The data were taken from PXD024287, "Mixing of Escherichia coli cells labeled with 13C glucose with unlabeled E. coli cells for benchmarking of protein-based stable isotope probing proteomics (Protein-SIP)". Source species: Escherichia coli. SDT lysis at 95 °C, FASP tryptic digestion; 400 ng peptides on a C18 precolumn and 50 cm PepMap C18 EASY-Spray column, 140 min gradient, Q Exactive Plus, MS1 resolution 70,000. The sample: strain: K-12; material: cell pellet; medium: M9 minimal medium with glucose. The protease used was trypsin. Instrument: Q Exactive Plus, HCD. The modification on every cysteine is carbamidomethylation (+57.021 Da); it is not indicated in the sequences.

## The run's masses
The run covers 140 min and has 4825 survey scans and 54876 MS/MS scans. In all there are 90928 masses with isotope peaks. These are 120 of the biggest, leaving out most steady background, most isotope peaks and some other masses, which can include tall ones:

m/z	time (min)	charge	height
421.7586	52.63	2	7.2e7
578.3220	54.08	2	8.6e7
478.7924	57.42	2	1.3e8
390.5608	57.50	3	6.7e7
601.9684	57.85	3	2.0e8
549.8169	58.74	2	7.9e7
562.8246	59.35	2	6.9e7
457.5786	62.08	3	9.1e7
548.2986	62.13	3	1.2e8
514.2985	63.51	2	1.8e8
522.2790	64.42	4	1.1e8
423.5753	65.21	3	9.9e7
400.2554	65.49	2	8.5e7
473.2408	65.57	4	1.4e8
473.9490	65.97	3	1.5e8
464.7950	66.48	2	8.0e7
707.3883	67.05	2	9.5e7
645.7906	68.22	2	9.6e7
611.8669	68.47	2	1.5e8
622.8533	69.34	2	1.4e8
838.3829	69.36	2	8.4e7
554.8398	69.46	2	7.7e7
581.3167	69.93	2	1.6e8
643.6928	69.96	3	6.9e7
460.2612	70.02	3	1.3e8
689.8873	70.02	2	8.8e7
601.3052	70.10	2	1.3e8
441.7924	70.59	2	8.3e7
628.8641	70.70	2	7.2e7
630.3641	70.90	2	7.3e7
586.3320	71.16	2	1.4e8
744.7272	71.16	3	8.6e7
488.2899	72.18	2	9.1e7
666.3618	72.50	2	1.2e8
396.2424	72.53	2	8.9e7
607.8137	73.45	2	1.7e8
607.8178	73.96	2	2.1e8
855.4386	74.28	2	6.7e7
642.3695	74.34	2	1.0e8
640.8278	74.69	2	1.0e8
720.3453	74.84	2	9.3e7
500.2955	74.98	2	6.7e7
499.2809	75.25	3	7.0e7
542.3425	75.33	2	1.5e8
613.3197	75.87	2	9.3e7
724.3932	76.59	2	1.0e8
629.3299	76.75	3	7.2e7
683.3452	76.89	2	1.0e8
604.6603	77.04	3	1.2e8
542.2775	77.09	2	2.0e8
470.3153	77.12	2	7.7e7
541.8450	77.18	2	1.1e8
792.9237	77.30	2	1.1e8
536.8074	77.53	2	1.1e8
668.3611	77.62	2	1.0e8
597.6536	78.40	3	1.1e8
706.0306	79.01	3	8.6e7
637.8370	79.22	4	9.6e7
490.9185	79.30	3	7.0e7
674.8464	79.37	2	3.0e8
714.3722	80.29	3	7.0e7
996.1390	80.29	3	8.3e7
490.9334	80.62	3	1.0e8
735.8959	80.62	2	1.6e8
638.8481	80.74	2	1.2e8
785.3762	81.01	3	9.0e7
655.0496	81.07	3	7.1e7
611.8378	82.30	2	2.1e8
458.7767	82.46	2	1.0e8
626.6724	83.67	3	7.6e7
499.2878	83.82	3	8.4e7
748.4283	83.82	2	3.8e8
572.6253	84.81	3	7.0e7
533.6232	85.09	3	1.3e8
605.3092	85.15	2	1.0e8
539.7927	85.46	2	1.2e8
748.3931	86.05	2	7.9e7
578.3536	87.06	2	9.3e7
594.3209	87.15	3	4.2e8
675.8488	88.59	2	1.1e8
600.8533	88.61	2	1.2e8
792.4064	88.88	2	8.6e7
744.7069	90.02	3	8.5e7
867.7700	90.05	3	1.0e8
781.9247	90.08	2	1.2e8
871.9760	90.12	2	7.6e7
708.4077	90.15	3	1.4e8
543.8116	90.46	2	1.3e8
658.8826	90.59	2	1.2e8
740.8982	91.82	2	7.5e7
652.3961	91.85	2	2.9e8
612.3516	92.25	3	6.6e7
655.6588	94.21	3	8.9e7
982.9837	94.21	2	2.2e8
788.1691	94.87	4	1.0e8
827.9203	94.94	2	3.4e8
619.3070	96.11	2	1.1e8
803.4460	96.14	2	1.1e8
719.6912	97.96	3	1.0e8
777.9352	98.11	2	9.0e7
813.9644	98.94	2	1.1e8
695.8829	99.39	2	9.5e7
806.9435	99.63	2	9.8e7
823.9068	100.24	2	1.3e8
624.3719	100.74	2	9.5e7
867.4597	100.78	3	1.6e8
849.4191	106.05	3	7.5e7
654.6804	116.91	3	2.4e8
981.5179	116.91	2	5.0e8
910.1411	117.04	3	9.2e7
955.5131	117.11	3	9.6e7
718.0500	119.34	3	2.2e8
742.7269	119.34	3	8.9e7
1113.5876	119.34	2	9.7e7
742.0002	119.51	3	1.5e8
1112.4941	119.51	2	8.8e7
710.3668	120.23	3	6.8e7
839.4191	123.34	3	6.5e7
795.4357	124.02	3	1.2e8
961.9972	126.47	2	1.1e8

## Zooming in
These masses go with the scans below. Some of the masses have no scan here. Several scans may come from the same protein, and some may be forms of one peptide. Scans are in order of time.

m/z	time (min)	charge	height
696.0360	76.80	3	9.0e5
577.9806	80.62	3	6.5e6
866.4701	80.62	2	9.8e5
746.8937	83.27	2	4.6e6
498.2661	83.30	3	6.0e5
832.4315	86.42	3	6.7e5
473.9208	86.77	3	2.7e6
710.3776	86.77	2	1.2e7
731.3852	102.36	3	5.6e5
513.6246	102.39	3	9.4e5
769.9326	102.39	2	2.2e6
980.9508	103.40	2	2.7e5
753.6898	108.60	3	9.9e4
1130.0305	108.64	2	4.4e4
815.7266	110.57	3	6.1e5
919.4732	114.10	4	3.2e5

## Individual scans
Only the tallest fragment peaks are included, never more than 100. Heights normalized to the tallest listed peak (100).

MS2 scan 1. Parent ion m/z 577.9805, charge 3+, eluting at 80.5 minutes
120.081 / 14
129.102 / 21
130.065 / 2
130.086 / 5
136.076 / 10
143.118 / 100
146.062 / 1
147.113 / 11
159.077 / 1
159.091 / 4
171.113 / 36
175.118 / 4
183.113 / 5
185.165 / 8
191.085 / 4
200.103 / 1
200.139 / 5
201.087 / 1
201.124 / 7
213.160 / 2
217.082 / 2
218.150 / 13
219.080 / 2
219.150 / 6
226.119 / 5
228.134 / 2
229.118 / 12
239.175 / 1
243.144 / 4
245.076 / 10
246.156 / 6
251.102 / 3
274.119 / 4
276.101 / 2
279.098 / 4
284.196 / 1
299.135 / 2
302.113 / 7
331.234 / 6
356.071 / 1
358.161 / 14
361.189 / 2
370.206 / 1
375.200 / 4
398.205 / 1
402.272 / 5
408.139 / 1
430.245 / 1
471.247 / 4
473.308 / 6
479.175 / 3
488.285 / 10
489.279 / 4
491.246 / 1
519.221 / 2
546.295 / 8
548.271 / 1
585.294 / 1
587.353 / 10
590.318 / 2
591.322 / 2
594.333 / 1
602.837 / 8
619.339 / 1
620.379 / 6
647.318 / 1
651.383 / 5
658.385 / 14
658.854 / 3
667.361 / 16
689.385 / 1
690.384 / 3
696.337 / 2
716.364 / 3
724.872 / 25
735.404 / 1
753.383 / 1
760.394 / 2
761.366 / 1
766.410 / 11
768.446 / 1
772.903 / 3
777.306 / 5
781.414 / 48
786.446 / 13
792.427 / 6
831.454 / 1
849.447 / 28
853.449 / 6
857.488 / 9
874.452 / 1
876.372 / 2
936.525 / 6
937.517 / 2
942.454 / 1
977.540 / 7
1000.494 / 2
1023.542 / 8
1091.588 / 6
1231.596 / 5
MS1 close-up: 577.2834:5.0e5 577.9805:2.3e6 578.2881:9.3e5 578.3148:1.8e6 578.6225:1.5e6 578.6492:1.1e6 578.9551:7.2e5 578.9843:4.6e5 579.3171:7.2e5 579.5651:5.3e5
Fragment assignments: 143.118 (a2+); 781.414 (y15++); 171.113 (b2+); 849.447 (y9+); 724.872 (y14++); 129.102 (y1-H2O+); 667.361 (y13++); 120.081 (imm. F); 358.161 (int. LDE); 218.150 (y2+); 229.118 (int. LD); 147.113 (y1+); 245.076 (int. DE); 185.165 (int. VL-CO); 602.837 (y12++); 546.295 (y11++); 201.124 (y2-NH3+); 977.540 (y10+); 620.379 (y6+); 331.234 (y3+); 473.308 (y5+); 1091.588 (y11+); 792.427 (y8+); 402.272 (y4+); 200.139 (y2-H2O+); 130.086 (y1-NH3+); 243.144 (int. NK); 489.279 (y10++); 471.247 (int. LDEL); 716.364 (y14-NH3++); 772.903 (y15-NH3++); 213.160 (int. VL); 217.082 (int. DE-CO); 228.134 (int. LN); 548.271 (b11-NH3++); 735.404 (y7+); 284.196 (b3+)
Best match: AVLDELNKGGDFAALAK [confident]
Protein: Periplasmic chaperone PpiD (ppiD, P0ADY1)
Likely interfering peptide: YDEAPSNVAQAVIEAR/3 at m/z 578.29, with 175.118 (y1+); 246.156 (y2+); 279.098 (b2+); 375.200 (y3+); 408.139 (b3+); 479.175 (b4+); 488.285 (y4+); 587.353 (y5+); 658.385 (y6+); 777.306 (b7+); 786.446 (y7+); 857.488 (y8+); 876.372 (b8+)

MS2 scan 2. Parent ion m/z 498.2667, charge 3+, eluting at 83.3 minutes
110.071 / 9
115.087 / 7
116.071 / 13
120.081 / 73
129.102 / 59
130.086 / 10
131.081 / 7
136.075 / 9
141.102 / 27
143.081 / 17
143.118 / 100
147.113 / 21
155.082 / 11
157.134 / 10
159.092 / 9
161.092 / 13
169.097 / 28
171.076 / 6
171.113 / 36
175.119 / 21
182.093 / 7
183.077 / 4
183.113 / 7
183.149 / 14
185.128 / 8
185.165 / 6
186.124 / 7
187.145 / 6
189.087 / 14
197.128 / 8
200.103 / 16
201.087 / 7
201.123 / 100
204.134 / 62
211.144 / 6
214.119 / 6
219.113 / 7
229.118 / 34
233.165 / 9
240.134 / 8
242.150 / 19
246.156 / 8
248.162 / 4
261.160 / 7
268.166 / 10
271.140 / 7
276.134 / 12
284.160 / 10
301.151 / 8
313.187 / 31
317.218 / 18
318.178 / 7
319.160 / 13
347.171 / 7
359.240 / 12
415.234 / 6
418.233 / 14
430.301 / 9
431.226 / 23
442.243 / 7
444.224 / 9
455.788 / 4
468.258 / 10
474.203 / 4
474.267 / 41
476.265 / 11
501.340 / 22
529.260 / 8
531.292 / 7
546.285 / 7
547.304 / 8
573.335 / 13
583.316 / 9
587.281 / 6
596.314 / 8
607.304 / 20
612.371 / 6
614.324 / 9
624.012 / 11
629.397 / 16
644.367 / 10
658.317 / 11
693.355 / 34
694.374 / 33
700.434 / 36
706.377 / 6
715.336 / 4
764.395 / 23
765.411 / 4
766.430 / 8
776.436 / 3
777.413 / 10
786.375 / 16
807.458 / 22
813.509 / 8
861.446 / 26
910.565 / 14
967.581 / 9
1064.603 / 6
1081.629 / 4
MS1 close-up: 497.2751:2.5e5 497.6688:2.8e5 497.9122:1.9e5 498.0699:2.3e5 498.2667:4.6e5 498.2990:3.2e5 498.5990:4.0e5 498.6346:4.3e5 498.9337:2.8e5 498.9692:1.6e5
Fragment assignments: 120.081 (imm. F); 204.134 (y2+); 129.102 (y1-H2O+); 693.355 (y6+); 313.187 (b3+); 861.446 (y8+); 431.226 (y8++); 764.395 (y7+); 147.113 (y1+); 200.103 (b2+); 418.233 (y4+); 319.160 (y3+); 658.317 (int. PAFQVD); 130.086 (y1-NH3+); 444.224 (int. PAFQ); 614.324 (b6-H2O+); 301.151 (y3-H2O+); 529.260 (y5-NH3+); 531.292 (b5+); 347.171 (int. AFQ); 182.093 (b2-H2O+); 186.124 (y2-H2O+); 442.243 (b4-H2O+); 546.285 (y5+); 183.077 (b2-NH3+)
Best match: QAIFATPAFQVDGK [confident]
Protein: Periplasmic chaperone PpiD (ppiD, P0ADY1)
Likely interfering peptide: AVAAVNGPIAQALIGK/3 at m/z 498.30, with 171.113 (b2+); 242.150 (b3+); 317.218 (y3+); 430.301 (y4+); 501.340 (y5+); 583.316 (b7+); 629.397 (y6+); 700.434 (y7+); 910.565 (y9+); 1081.629 (y11+)

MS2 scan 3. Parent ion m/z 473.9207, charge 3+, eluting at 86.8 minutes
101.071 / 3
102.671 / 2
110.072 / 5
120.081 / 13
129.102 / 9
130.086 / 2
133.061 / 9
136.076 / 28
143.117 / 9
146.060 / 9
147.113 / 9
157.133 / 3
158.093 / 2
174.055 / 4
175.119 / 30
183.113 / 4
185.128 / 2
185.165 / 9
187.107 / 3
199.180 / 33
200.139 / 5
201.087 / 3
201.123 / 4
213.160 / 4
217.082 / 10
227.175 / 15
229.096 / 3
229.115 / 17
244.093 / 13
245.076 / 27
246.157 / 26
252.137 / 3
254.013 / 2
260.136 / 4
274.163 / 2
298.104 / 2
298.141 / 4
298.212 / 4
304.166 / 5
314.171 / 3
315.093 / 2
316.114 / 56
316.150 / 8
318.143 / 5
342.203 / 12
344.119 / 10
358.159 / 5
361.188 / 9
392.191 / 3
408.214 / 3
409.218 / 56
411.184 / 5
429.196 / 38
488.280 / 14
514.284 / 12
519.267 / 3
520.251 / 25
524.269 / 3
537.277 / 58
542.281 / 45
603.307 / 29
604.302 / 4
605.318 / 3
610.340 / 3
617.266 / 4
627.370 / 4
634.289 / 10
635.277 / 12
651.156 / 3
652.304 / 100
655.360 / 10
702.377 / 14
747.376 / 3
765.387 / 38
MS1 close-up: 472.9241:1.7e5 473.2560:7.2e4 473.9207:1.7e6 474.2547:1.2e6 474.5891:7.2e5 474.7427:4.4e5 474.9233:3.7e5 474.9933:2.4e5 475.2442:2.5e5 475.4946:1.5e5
Fragment assignments: 652.304 (y5+); 537.277 (y4+); 409.218 (y3+); 316.114 (int. DEA); 542.281 (b5+); 765.387 (y6+); 429.196 (int. IDEA); 199.180 (a2+); 175.119 (y1+); 136.076 (imm. Y); 245.076 (int. DE); 246.157 (y2+); 520.251 (y4-NH3+); 227.175 (b2+); 244.093 (int. DQ); 514.284 (a5+); 635.277 (y5-NH3+); 342.203 (b3+); 655.360 (b6+); 634.289 (y5-H2O+); 358.159 (int. IDE); 318.143 (y5-NH3++); 627.370 (a6+); 298.212 (int. ALL); 524.269 (b5-H2O+); 314.171 (int. EAL); 519.267 (y4-H2O+); 201.087 (int. EA); 392.191 (y3-NH3+); 157.133 (int. AL-CO); 101.071 (imm. Q); 747.376 (y6-H2O+); 185.128 (int. AL); 158.093 (y1-NH3+); 298.104 (int. DEA-H2O)
Best match: LIDEALLDQYAR [confident]
Protein: Periplasmic chaperone PpiD (ppiD, P0ADY1)
Likely interfering peptide: ESVIWVVDGGNIK/3 at m/z 472.59, with 147.113 (y1+); 217.082 (b2+); 316.150 (b3+); 488.280 (y5+); 603.307 (y6+); 702.377 (y7+)

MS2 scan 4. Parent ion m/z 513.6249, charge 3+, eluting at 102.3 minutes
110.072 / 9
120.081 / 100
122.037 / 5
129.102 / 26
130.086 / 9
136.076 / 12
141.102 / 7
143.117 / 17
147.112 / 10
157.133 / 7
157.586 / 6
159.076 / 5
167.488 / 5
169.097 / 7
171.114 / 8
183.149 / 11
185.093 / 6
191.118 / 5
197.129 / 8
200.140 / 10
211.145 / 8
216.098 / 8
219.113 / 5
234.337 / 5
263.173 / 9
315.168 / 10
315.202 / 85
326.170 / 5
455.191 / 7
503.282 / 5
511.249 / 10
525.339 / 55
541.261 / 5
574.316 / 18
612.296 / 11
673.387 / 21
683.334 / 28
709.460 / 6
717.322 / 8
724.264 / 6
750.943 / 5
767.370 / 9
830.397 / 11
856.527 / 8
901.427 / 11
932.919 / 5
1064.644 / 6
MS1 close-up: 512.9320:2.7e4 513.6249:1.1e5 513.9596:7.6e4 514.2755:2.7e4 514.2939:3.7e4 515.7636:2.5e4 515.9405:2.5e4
Fragment assignments: 120.081 (imm. F); 315.202 (y3+); 525.339 (y5+); 683.334 (b7+); 129.102 (y1-H2O+); 612.296 (b6+); 830.397 (b8+); 183.149 (int. PI-CO); 147.112 (y1+); 200.140 (y2-H2O+); 263.173 (y5++); 130.086 (y1-NH3+); 856.527 (y8+); 216.098 (int. SQ); 211.145 (int. PI); 169.097 (int. PA); 141.102 (int. PA-CO); 709.460 (y7+); 185.093 (a2+); 326.170 (b3+); 541.261 (b5+); 191.118 (int. AF-CO); 219.113 (int. AF)
Best match: DPISQAAFALPLPAK [confident]
Protein: Periplasmic chaperone PpiD (ppiD, P0ADY1)

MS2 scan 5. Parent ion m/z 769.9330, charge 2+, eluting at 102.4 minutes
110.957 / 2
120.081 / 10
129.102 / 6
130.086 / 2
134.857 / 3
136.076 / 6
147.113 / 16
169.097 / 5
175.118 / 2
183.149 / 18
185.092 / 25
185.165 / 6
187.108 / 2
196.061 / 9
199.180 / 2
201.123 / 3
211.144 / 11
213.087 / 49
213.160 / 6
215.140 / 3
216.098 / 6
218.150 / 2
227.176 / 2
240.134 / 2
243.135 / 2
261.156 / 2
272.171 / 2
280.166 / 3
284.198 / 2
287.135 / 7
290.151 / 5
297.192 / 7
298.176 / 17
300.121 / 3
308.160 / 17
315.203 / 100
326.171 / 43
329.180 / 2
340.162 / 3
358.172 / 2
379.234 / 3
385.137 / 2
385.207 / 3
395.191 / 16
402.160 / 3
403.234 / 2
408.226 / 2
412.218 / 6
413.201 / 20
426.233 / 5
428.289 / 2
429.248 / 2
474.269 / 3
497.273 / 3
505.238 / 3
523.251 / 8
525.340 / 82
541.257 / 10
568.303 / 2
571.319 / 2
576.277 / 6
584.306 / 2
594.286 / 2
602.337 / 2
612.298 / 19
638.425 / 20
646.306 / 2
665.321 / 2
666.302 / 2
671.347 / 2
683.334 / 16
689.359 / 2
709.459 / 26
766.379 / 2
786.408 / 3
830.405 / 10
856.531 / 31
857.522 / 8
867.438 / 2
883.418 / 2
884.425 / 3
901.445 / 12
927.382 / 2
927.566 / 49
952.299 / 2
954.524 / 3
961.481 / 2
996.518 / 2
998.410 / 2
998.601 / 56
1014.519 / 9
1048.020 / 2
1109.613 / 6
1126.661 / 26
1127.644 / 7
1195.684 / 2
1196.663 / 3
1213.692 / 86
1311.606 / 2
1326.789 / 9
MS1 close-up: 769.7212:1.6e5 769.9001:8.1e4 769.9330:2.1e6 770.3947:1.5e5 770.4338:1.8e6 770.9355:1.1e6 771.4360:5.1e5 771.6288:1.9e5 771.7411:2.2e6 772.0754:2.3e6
The same neutral mass as scan 4, at another charge and at about the same time. Recurring here: that scan's b6+, b7+, b8+, y1+, y3+, y5+, y7+ and y8+.
Fragment assignments: 315.203 (y3+); 1213.692 (y12+); 525.340 (y5+); 998.601 (y10+); 213.087 (b2+); 927.566 (y9+); 326.171 (b3+); 856.531 (y8+); 709.459 (y7+); 1126.661 (y11+); 185.092 (a2+); 413.201 (b4+); 638.425 (y6+); 612.298 (b6+); 183.149 (int. PI-CO); 308.160 (b3-H2O+); 298.176 (a3+); 395.191 (b4-H2O+); 683.334 (b7+); 147.113 (y1+); 901.445 (b9+); 211.144 (int. PI); 120.081 (imm. F); 541.257 (b5+); 830.405 (b8+); 1014.519 (b10+); 1326.789 (y13+); 523.251 (b5-H2O+); 287.135 (int. SQA); 297.192 (y3-H2O+); 129.102 (y1-H2O+); 216.098 (int. SQ); 426.233 (int. PISQ); 169.097 (int. PA); 290.151 (int. AAF); 497.273 (int. PISQA); 385.207 (a4+); 201.123 (y2-NH3+); 379.234 (int. PLPA); 1196.663 (y12-NH3+); 130.086 (y1-NH3+); 594.286 (b6-H2O+); 428.289 (y4+); 403.234 (int. AFAL); 218.150 (y2+); 329.180 (int. ISQ); 584.306 (a6+); 665.321 (b7-H2O+); 666.302 (b7-NH3+); 1195.684 (y12-H2O+); 996.518 (b10-H2O+); 358.172 (int. SQAA); 429.248 (int. FALP)
Best match: DPISQAAFALPLPAK [confident]
Protein: Periplasmic chaperone PpiD (ppiD, P0ADY1)

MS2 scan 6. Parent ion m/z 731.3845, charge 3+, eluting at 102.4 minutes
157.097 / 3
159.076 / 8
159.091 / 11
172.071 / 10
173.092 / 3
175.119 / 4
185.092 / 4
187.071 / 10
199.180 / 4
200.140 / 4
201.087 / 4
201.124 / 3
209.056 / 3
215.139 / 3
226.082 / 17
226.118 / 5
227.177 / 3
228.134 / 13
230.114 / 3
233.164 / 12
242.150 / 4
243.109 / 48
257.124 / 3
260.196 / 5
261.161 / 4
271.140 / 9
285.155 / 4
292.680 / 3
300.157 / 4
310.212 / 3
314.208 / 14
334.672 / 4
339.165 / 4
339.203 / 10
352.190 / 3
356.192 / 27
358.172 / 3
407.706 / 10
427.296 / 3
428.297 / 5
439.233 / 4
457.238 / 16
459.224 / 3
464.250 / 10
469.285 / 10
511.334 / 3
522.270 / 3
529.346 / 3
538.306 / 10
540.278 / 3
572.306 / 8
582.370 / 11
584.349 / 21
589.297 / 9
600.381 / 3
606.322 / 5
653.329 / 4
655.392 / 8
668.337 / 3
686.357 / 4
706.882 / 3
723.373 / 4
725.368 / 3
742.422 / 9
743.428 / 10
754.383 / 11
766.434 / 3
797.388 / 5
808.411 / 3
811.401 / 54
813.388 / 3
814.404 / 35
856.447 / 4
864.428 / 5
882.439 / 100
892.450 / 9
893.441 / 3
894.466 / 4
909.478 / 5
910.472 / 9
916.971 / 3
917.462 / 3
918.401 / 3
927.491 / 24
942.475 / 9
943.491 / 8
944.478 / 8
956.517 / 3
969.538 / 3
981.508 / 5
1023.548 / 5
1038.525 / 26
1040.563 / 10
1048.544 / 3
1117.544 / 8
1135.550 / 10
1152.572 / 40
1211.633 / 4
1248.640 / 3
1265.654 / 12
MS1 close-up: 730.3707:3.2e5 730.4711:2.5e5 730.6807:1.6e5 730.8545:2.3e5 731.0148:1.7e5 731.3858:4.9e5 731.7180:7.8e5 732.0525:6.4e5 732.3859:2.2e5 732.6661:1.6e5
Fragment assignments: 882.439 (y8+); 811.401 (y7+); 243.109 (b2+); 1152.572 (y11+); 814.404 (b7+); 356.192 (b3+); 1038.525 (y10+); 927.491 (b8+); 226.082 (b2-NH3+); 457.238 (b4+); 228.134 (int. IN); 1265.654 (y12+); 754.383 (y6+); 538.306 (y4+); 1040.563 (b9+); 172.071 (int. NG); 1135.550 (y11-NH3+); 910.472 (b8-NH3+); 271.140 (int. NGV); 159.076 (int. GT); 909.478 (b8-H2O+); 864.428 (y8-H2O+); 1023.548 (b9-NH3+); 797.388 (b7-NH3+); 981.508 (y9+); 260.196 (y2+); 653.329 (y5+); 1211.633 (b11+); 285.155 (int. ING); 199.180 (int. LI-CO); 242.150 (int. QL); 339.165 (b3-NH3+); 200.140 (int. IN-CO); 439.233 (b4-H2O+); 540.278 (b5-H2O+); 668.337 (b6-H2O+); 227.177 (int. LI); 1248.640 (y12-NH3+); 215.139 (int. LT); 157.097 (int. GV); 358.172 (int. TQQ); 257.124 (int. QQ); 230.114 (int. TQ)
Best match: NQLTTQQLINGVAGTDFMLK [confident]
Protein: Periplasmic chaperone PpiD (ppiD, P0ADY1)

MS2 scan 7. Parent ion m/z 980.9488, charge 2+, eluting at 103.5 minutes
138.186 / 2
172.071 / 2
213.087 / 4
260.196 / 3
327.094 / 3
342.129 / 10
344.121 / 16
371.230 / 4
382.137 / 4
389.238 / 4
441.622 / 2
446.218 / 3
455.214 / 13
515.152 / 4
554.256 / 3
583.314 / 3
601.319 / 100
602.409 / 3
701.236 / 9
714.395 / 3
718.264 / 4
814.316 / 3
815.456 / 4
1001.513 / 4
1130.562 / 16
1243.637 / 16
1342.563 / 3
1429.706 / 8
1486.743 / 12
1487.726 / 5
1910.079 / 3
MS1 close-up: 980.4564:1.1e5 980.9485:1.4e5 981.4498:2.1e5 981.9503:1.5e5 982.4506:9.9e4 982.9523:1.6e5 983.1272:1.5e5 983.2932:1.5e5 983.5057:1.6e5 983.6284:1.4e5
Fragment assignments: 601.319 (y5+); 1243.637 (y11+); 1130.562 (y10+); 344.121 (b4+); 455.214 (int. IPDE); 1486.743 (y13+); 342.129 (int. PDE); 701.236 (b7-NH3+); 1429.706 (y12+); 815.456 (y7+); 389.238 (y3+); 213.087 (int. PD); 1001.513 (y9+); 515.152 (b6-NH3+); 371.230 (y3-H2O+); 718.264 (b7+); 814.316 (b8-NH3+); 260.196 (y2+); 327.094 (b4-NH3+); 1342.563 (b13-H2O+); 714.395 (y6+); 583.314 (y5-H2O+); 172.071 (b2+)
Best match: NGGDMGWLEDATIPDELK [confident]
Protein: Periplasmic chaperone PpiD (ppiD, P0ADY1)

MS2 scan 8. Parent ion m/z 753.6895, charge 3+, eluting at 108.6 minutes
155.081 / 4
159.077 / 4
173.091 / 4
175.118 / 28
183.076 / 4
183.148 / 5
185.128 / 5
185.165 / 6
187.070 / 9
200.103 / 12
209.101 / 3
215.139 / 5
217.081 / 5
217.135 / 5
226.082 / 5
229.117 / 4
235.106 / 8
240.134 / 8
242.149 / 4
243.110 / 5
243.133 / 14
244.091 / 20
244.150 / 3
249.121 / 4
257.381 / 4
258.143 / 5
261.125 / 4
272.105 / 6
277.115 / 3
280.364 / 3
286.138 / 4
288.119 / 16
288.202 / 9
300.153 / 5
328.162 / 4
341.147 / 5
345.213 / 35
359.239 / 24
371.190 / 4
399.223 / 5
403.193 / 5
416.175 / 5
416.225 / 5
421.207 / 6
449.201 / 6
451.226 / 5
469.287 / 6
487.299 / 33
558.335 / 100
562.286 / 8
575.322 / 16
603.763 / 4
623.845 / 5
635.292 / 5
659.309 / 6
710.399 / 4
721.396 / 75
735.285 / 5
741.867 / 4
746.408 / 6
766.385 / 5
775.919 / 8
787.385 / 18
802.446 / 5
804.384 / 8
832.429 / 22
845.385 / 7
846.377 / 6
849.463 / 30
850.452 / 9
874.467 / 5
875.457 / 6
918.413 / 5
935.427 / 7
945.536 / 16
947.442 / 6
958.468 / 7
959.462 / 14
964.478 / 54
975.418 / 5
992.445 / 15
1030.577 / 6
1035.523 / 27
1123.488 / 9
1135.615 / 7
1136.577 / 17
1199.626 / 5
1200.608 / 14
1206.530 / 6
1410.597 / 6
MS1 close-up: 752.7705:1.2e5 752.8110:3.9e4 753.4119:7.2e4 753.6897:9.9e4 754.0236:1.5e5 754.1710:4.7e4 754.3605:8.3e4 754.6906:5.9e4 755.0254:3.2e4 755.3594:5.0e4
Fragment assignments: 558.335 (y5+); 721.396 (y6+); 964.478 (y8+); 487.299 (y4+); 849.463 (y7+); 175.118 (y1+); 1035.523 (y9+); 359.239 (y3+); 832.429 (y7-NH3+); 244.091 (int. DQ); 288.119 (int. TAD); 992.445 (b9+); 200.103 (int. AQ); 288.202 (y2+); 187.070 (int. AD); 1123.488 (b10+); 804.384 (b7+); 562.286 (b5+); 235.106 (int. YA); 935.427 (b8+); 421.207 (a4+); 449.201 (b4+); 1206.530 (b11-H2O+); 469.287 (y4-H2O+); 1410.597 (b13+); 975.418 (b9-NH3+); 399.223 (int. N(deam)GIL); 185.128 (int. AL); 243.110 (int. NQ); 416.175 (int. TADQ); 173.091 (int. TA); 286.138 (int. N(deam)GI); 159.077 (int. AD-CO); 155.081 (int. TA-H2O); 244.150 (y4++)
Best match: YN(deam)GILNQMGMTADQYAQALR [fairly confident]
Protein: Periplasmic chaperone PpiD (ppiD, P0ADY1)

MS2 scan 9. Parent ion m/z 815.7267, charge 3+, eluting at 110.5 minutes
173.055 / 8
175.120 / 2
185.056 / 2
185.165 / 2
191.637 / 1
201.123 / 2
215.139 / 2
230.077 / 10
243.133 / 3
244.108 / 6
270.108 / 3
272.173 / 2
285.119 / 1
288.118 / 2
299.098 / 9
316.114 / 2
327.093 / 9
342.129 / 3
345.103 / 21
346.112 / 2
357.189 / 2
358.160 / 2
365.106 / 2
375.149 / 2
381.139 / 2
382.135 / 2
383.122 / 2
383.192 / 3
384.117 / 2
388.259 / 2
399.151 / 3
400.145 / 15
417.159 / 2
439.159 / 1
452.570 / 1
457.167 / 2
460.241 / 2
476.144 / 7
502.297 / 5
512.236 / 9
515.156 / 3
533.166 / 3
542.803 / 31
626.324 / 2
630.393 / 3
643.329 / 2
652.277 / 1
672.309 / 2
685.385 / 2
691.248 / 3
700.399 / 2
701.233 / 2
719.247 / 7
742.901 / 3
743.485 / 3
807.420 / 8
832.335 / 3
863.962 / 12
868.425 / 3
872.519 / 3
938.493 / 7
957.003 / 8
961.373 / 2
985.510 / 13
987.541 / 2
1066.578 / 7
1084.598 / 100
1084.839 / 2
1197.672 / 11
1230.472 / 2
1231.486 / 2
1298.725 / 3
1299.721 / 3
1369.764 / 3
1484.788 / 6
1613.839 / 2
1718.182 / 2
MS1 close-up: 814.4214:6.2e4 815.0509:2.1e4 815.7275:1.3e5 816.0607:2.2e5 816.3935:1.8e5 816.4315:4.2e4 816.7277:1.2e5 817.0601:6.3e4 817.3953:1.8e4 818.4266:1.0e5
Fragment assignments: 1084.598 (y10+); 542.803 (y10++); 345.103 (b4+); 985.510 (y18++); 863.962 (y16++); 1197.672 (y11+); 230.077 (b3+); 327.093 (b4-H2O+); 173.055 (b2+); 957.003 (y17++); 807.420 (y15++); 476.144 (b5+); 719.247 (b7+); 1066.578 (y10-H2O+); 1484.788 (y14+); 244.108 (int. GW); 502.297 (y5+); 691.248 (a7+); 243.133 (int. LE); 342.129 (int. PDE); 1299.721 (y12+ 13C); 743.485 (y7+); 630.393 (y6+); 872.519 (y8+); 533.166 (b6+); 270.108 (int. DAT-H2O); 1369.764 (y13+); 832.335 (b8+); 742.901 (y14++); 1298.725 (y12+); 515.156 (b6-H2O+); 961.373 (b9+); 288.118 (int. DAT); 1613.839 (y15+); 987.541 (y9+); 685.385 (y13++); 1231.486 (b12-H2O+ 13C); 1230.472 (b12-H2O+); 417.159 (int. EDAT); 215.139 (int. TI); 358.160 (int. LED); 375.149 (int. MGW); 701.233 (b7-H2O+); 388.259 (y4+); 357.189 (int. GWL); 316.114 (int. EDA)
Best match: N(deam)GGDMGWLEDATIPDELKNAGLK [confident]
Protein: Periplasmic chaperone PpiD (ppiD, P0ADY1)

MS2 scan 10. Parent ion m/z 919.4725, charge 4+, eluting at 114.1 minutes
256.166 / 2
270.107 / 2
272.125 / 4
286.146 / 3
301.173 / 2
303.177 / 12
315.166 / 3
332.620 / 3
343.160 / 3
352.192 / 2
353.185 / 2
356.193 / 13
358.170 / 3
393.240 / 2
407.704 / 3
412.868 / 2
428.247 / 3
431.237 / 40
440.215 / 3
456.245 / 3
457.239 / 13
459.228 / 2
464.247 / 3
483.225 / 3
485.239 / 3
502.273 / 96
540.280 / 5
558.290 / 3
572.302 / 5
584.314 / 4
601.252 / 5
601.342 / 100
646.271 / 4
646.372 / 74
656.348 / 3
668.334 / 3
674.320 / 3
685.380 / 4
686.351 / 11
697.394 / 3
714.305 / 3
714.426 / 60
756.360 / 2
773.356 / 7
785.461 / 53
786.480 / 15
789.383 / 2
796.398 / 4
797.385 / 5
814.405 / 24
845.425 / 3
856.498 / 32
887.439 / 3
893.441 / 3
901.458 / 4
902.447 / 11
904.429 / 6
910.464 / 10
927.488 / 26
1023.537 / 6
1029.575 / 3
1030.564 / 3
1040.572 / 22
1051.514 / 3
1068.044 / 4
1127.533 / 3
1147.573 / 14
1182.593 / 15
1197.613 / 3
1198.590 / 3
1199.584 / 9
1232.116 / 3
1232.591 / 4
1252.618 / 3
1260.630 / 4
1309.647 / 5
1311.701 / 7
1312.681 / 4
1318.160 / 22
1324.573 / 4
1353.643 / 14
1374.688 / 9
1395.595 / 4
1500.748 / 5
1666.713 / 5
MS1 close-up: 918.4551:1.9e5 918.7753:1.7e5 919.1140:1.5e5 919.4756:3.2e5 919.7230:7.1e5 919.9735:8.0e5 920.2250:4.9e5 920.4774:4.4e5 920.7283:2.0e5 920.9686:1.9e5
Against scan 6, the neutral mass is about 1482.73 Da heavier. The peaks in common include that scan's b3+, b4+, b7+, b8+ and b9+.
Fragment assignments: 601.342 (y5+); 502.273 (y4+); 714.426 (y6+); 785.461 (y7+); 431.237 (y3+); 856.498 (y8+); 927.488 (b8+); 814.405 (b7+); 1318.160 (y25++); 1040.572 (b9+); 1182.593 (y22++); 1353.643 (b25++); 356.193 (b3+); 457.239 (b4+); 303.177 (y2+); 686.351 (b6+); 910.464 (b8-NH3+); 1374.688 (y26++); 1311.701 (b12+); 1023.537 (b9-NH3+); 1500.748 (y14+); 797.385 (b7-NH3+); 1309.647 (y25-NH3++); 540.280 (b5-H2O+); 796.398 (b7-H2O+); 1260.630 (y24++); 272.125 (int. N(deam)GV); 1068.044 (y19++); 584.314 (y5-NH3+); 668.334 (b6-H2O+); 1232.116 (y23++); 485.239 (y4-NH3+); 358.170 (int. TQQ); 440.215 (b4-NH3+); 343.160 (int. N(deam)GVA); 315.166 (int. KGE); 558.290 (b5+); 697.394 (y6-NH3+); 286.146 (y2-NH3+); 428.247 (int. LKGE); 256.166 (int. LAA); 301.173 (y5++); 393.240 (y7++)
Best match: NQLTTQQLIN(deam)GVAGTDFMLKGETDELAALVAQQR [fairly confident]
Protein: Periplasmic chaperone PpiD (ppiD, P0ADY1)

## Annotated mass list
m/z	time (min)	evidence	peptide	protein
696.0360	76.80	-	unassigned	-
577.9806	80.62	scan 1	AVLDELNKGGDFAALAK	ppiD
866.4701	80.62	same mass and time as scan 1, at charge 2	AVLDELNKGGDFAALAK	ppiD
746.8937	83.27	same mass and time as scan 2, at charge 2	QAIFATPAFQVDGK	ppiD
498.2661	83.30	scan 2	QAIFATPAFQVDGK	ppiD
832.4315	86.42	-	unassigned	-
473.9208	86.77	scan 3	LIDEALLDQYAR	ppiD
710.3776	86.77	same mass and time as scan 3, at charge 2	LIDEALLDQYAR	ppiD
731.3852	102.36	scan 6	NQLTTQQLINGVAGTDFMLK	ppiD
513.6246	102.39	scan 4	DPISQAAFALPLPAK	ppiD
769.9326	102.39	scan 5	DPISQAAFALPLPAK	ppiD
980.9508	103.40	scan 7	NGGDMGWLEDATIPDELK	ppiD
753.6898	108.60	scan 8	YN(deam)GILNQMGMTADQYAQALR	ppiD
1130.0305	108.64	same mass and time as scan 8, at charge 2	YN(deam)GILNQMGMTADQYAQALR	ppiD
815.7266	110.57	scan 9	N(deam)GGDMGWLEDATIPDELKNAGLK	ppiD
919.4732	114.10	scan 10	NQLTTQQLIN(deam)GVAGTDFMLKGETDELAALVAQQR	ppiD

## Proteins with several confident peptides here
- Scans 1, 2, 3, 4, 5, 6, 7, 8, 9 and 10: 9 peptides of Periplasmic chaperone PpiD (ppiD, P0ADY1). These scans cover residues 95-106, 119-132, 138-191, 284-300, 311-333 and 538-552 of its 623 residues.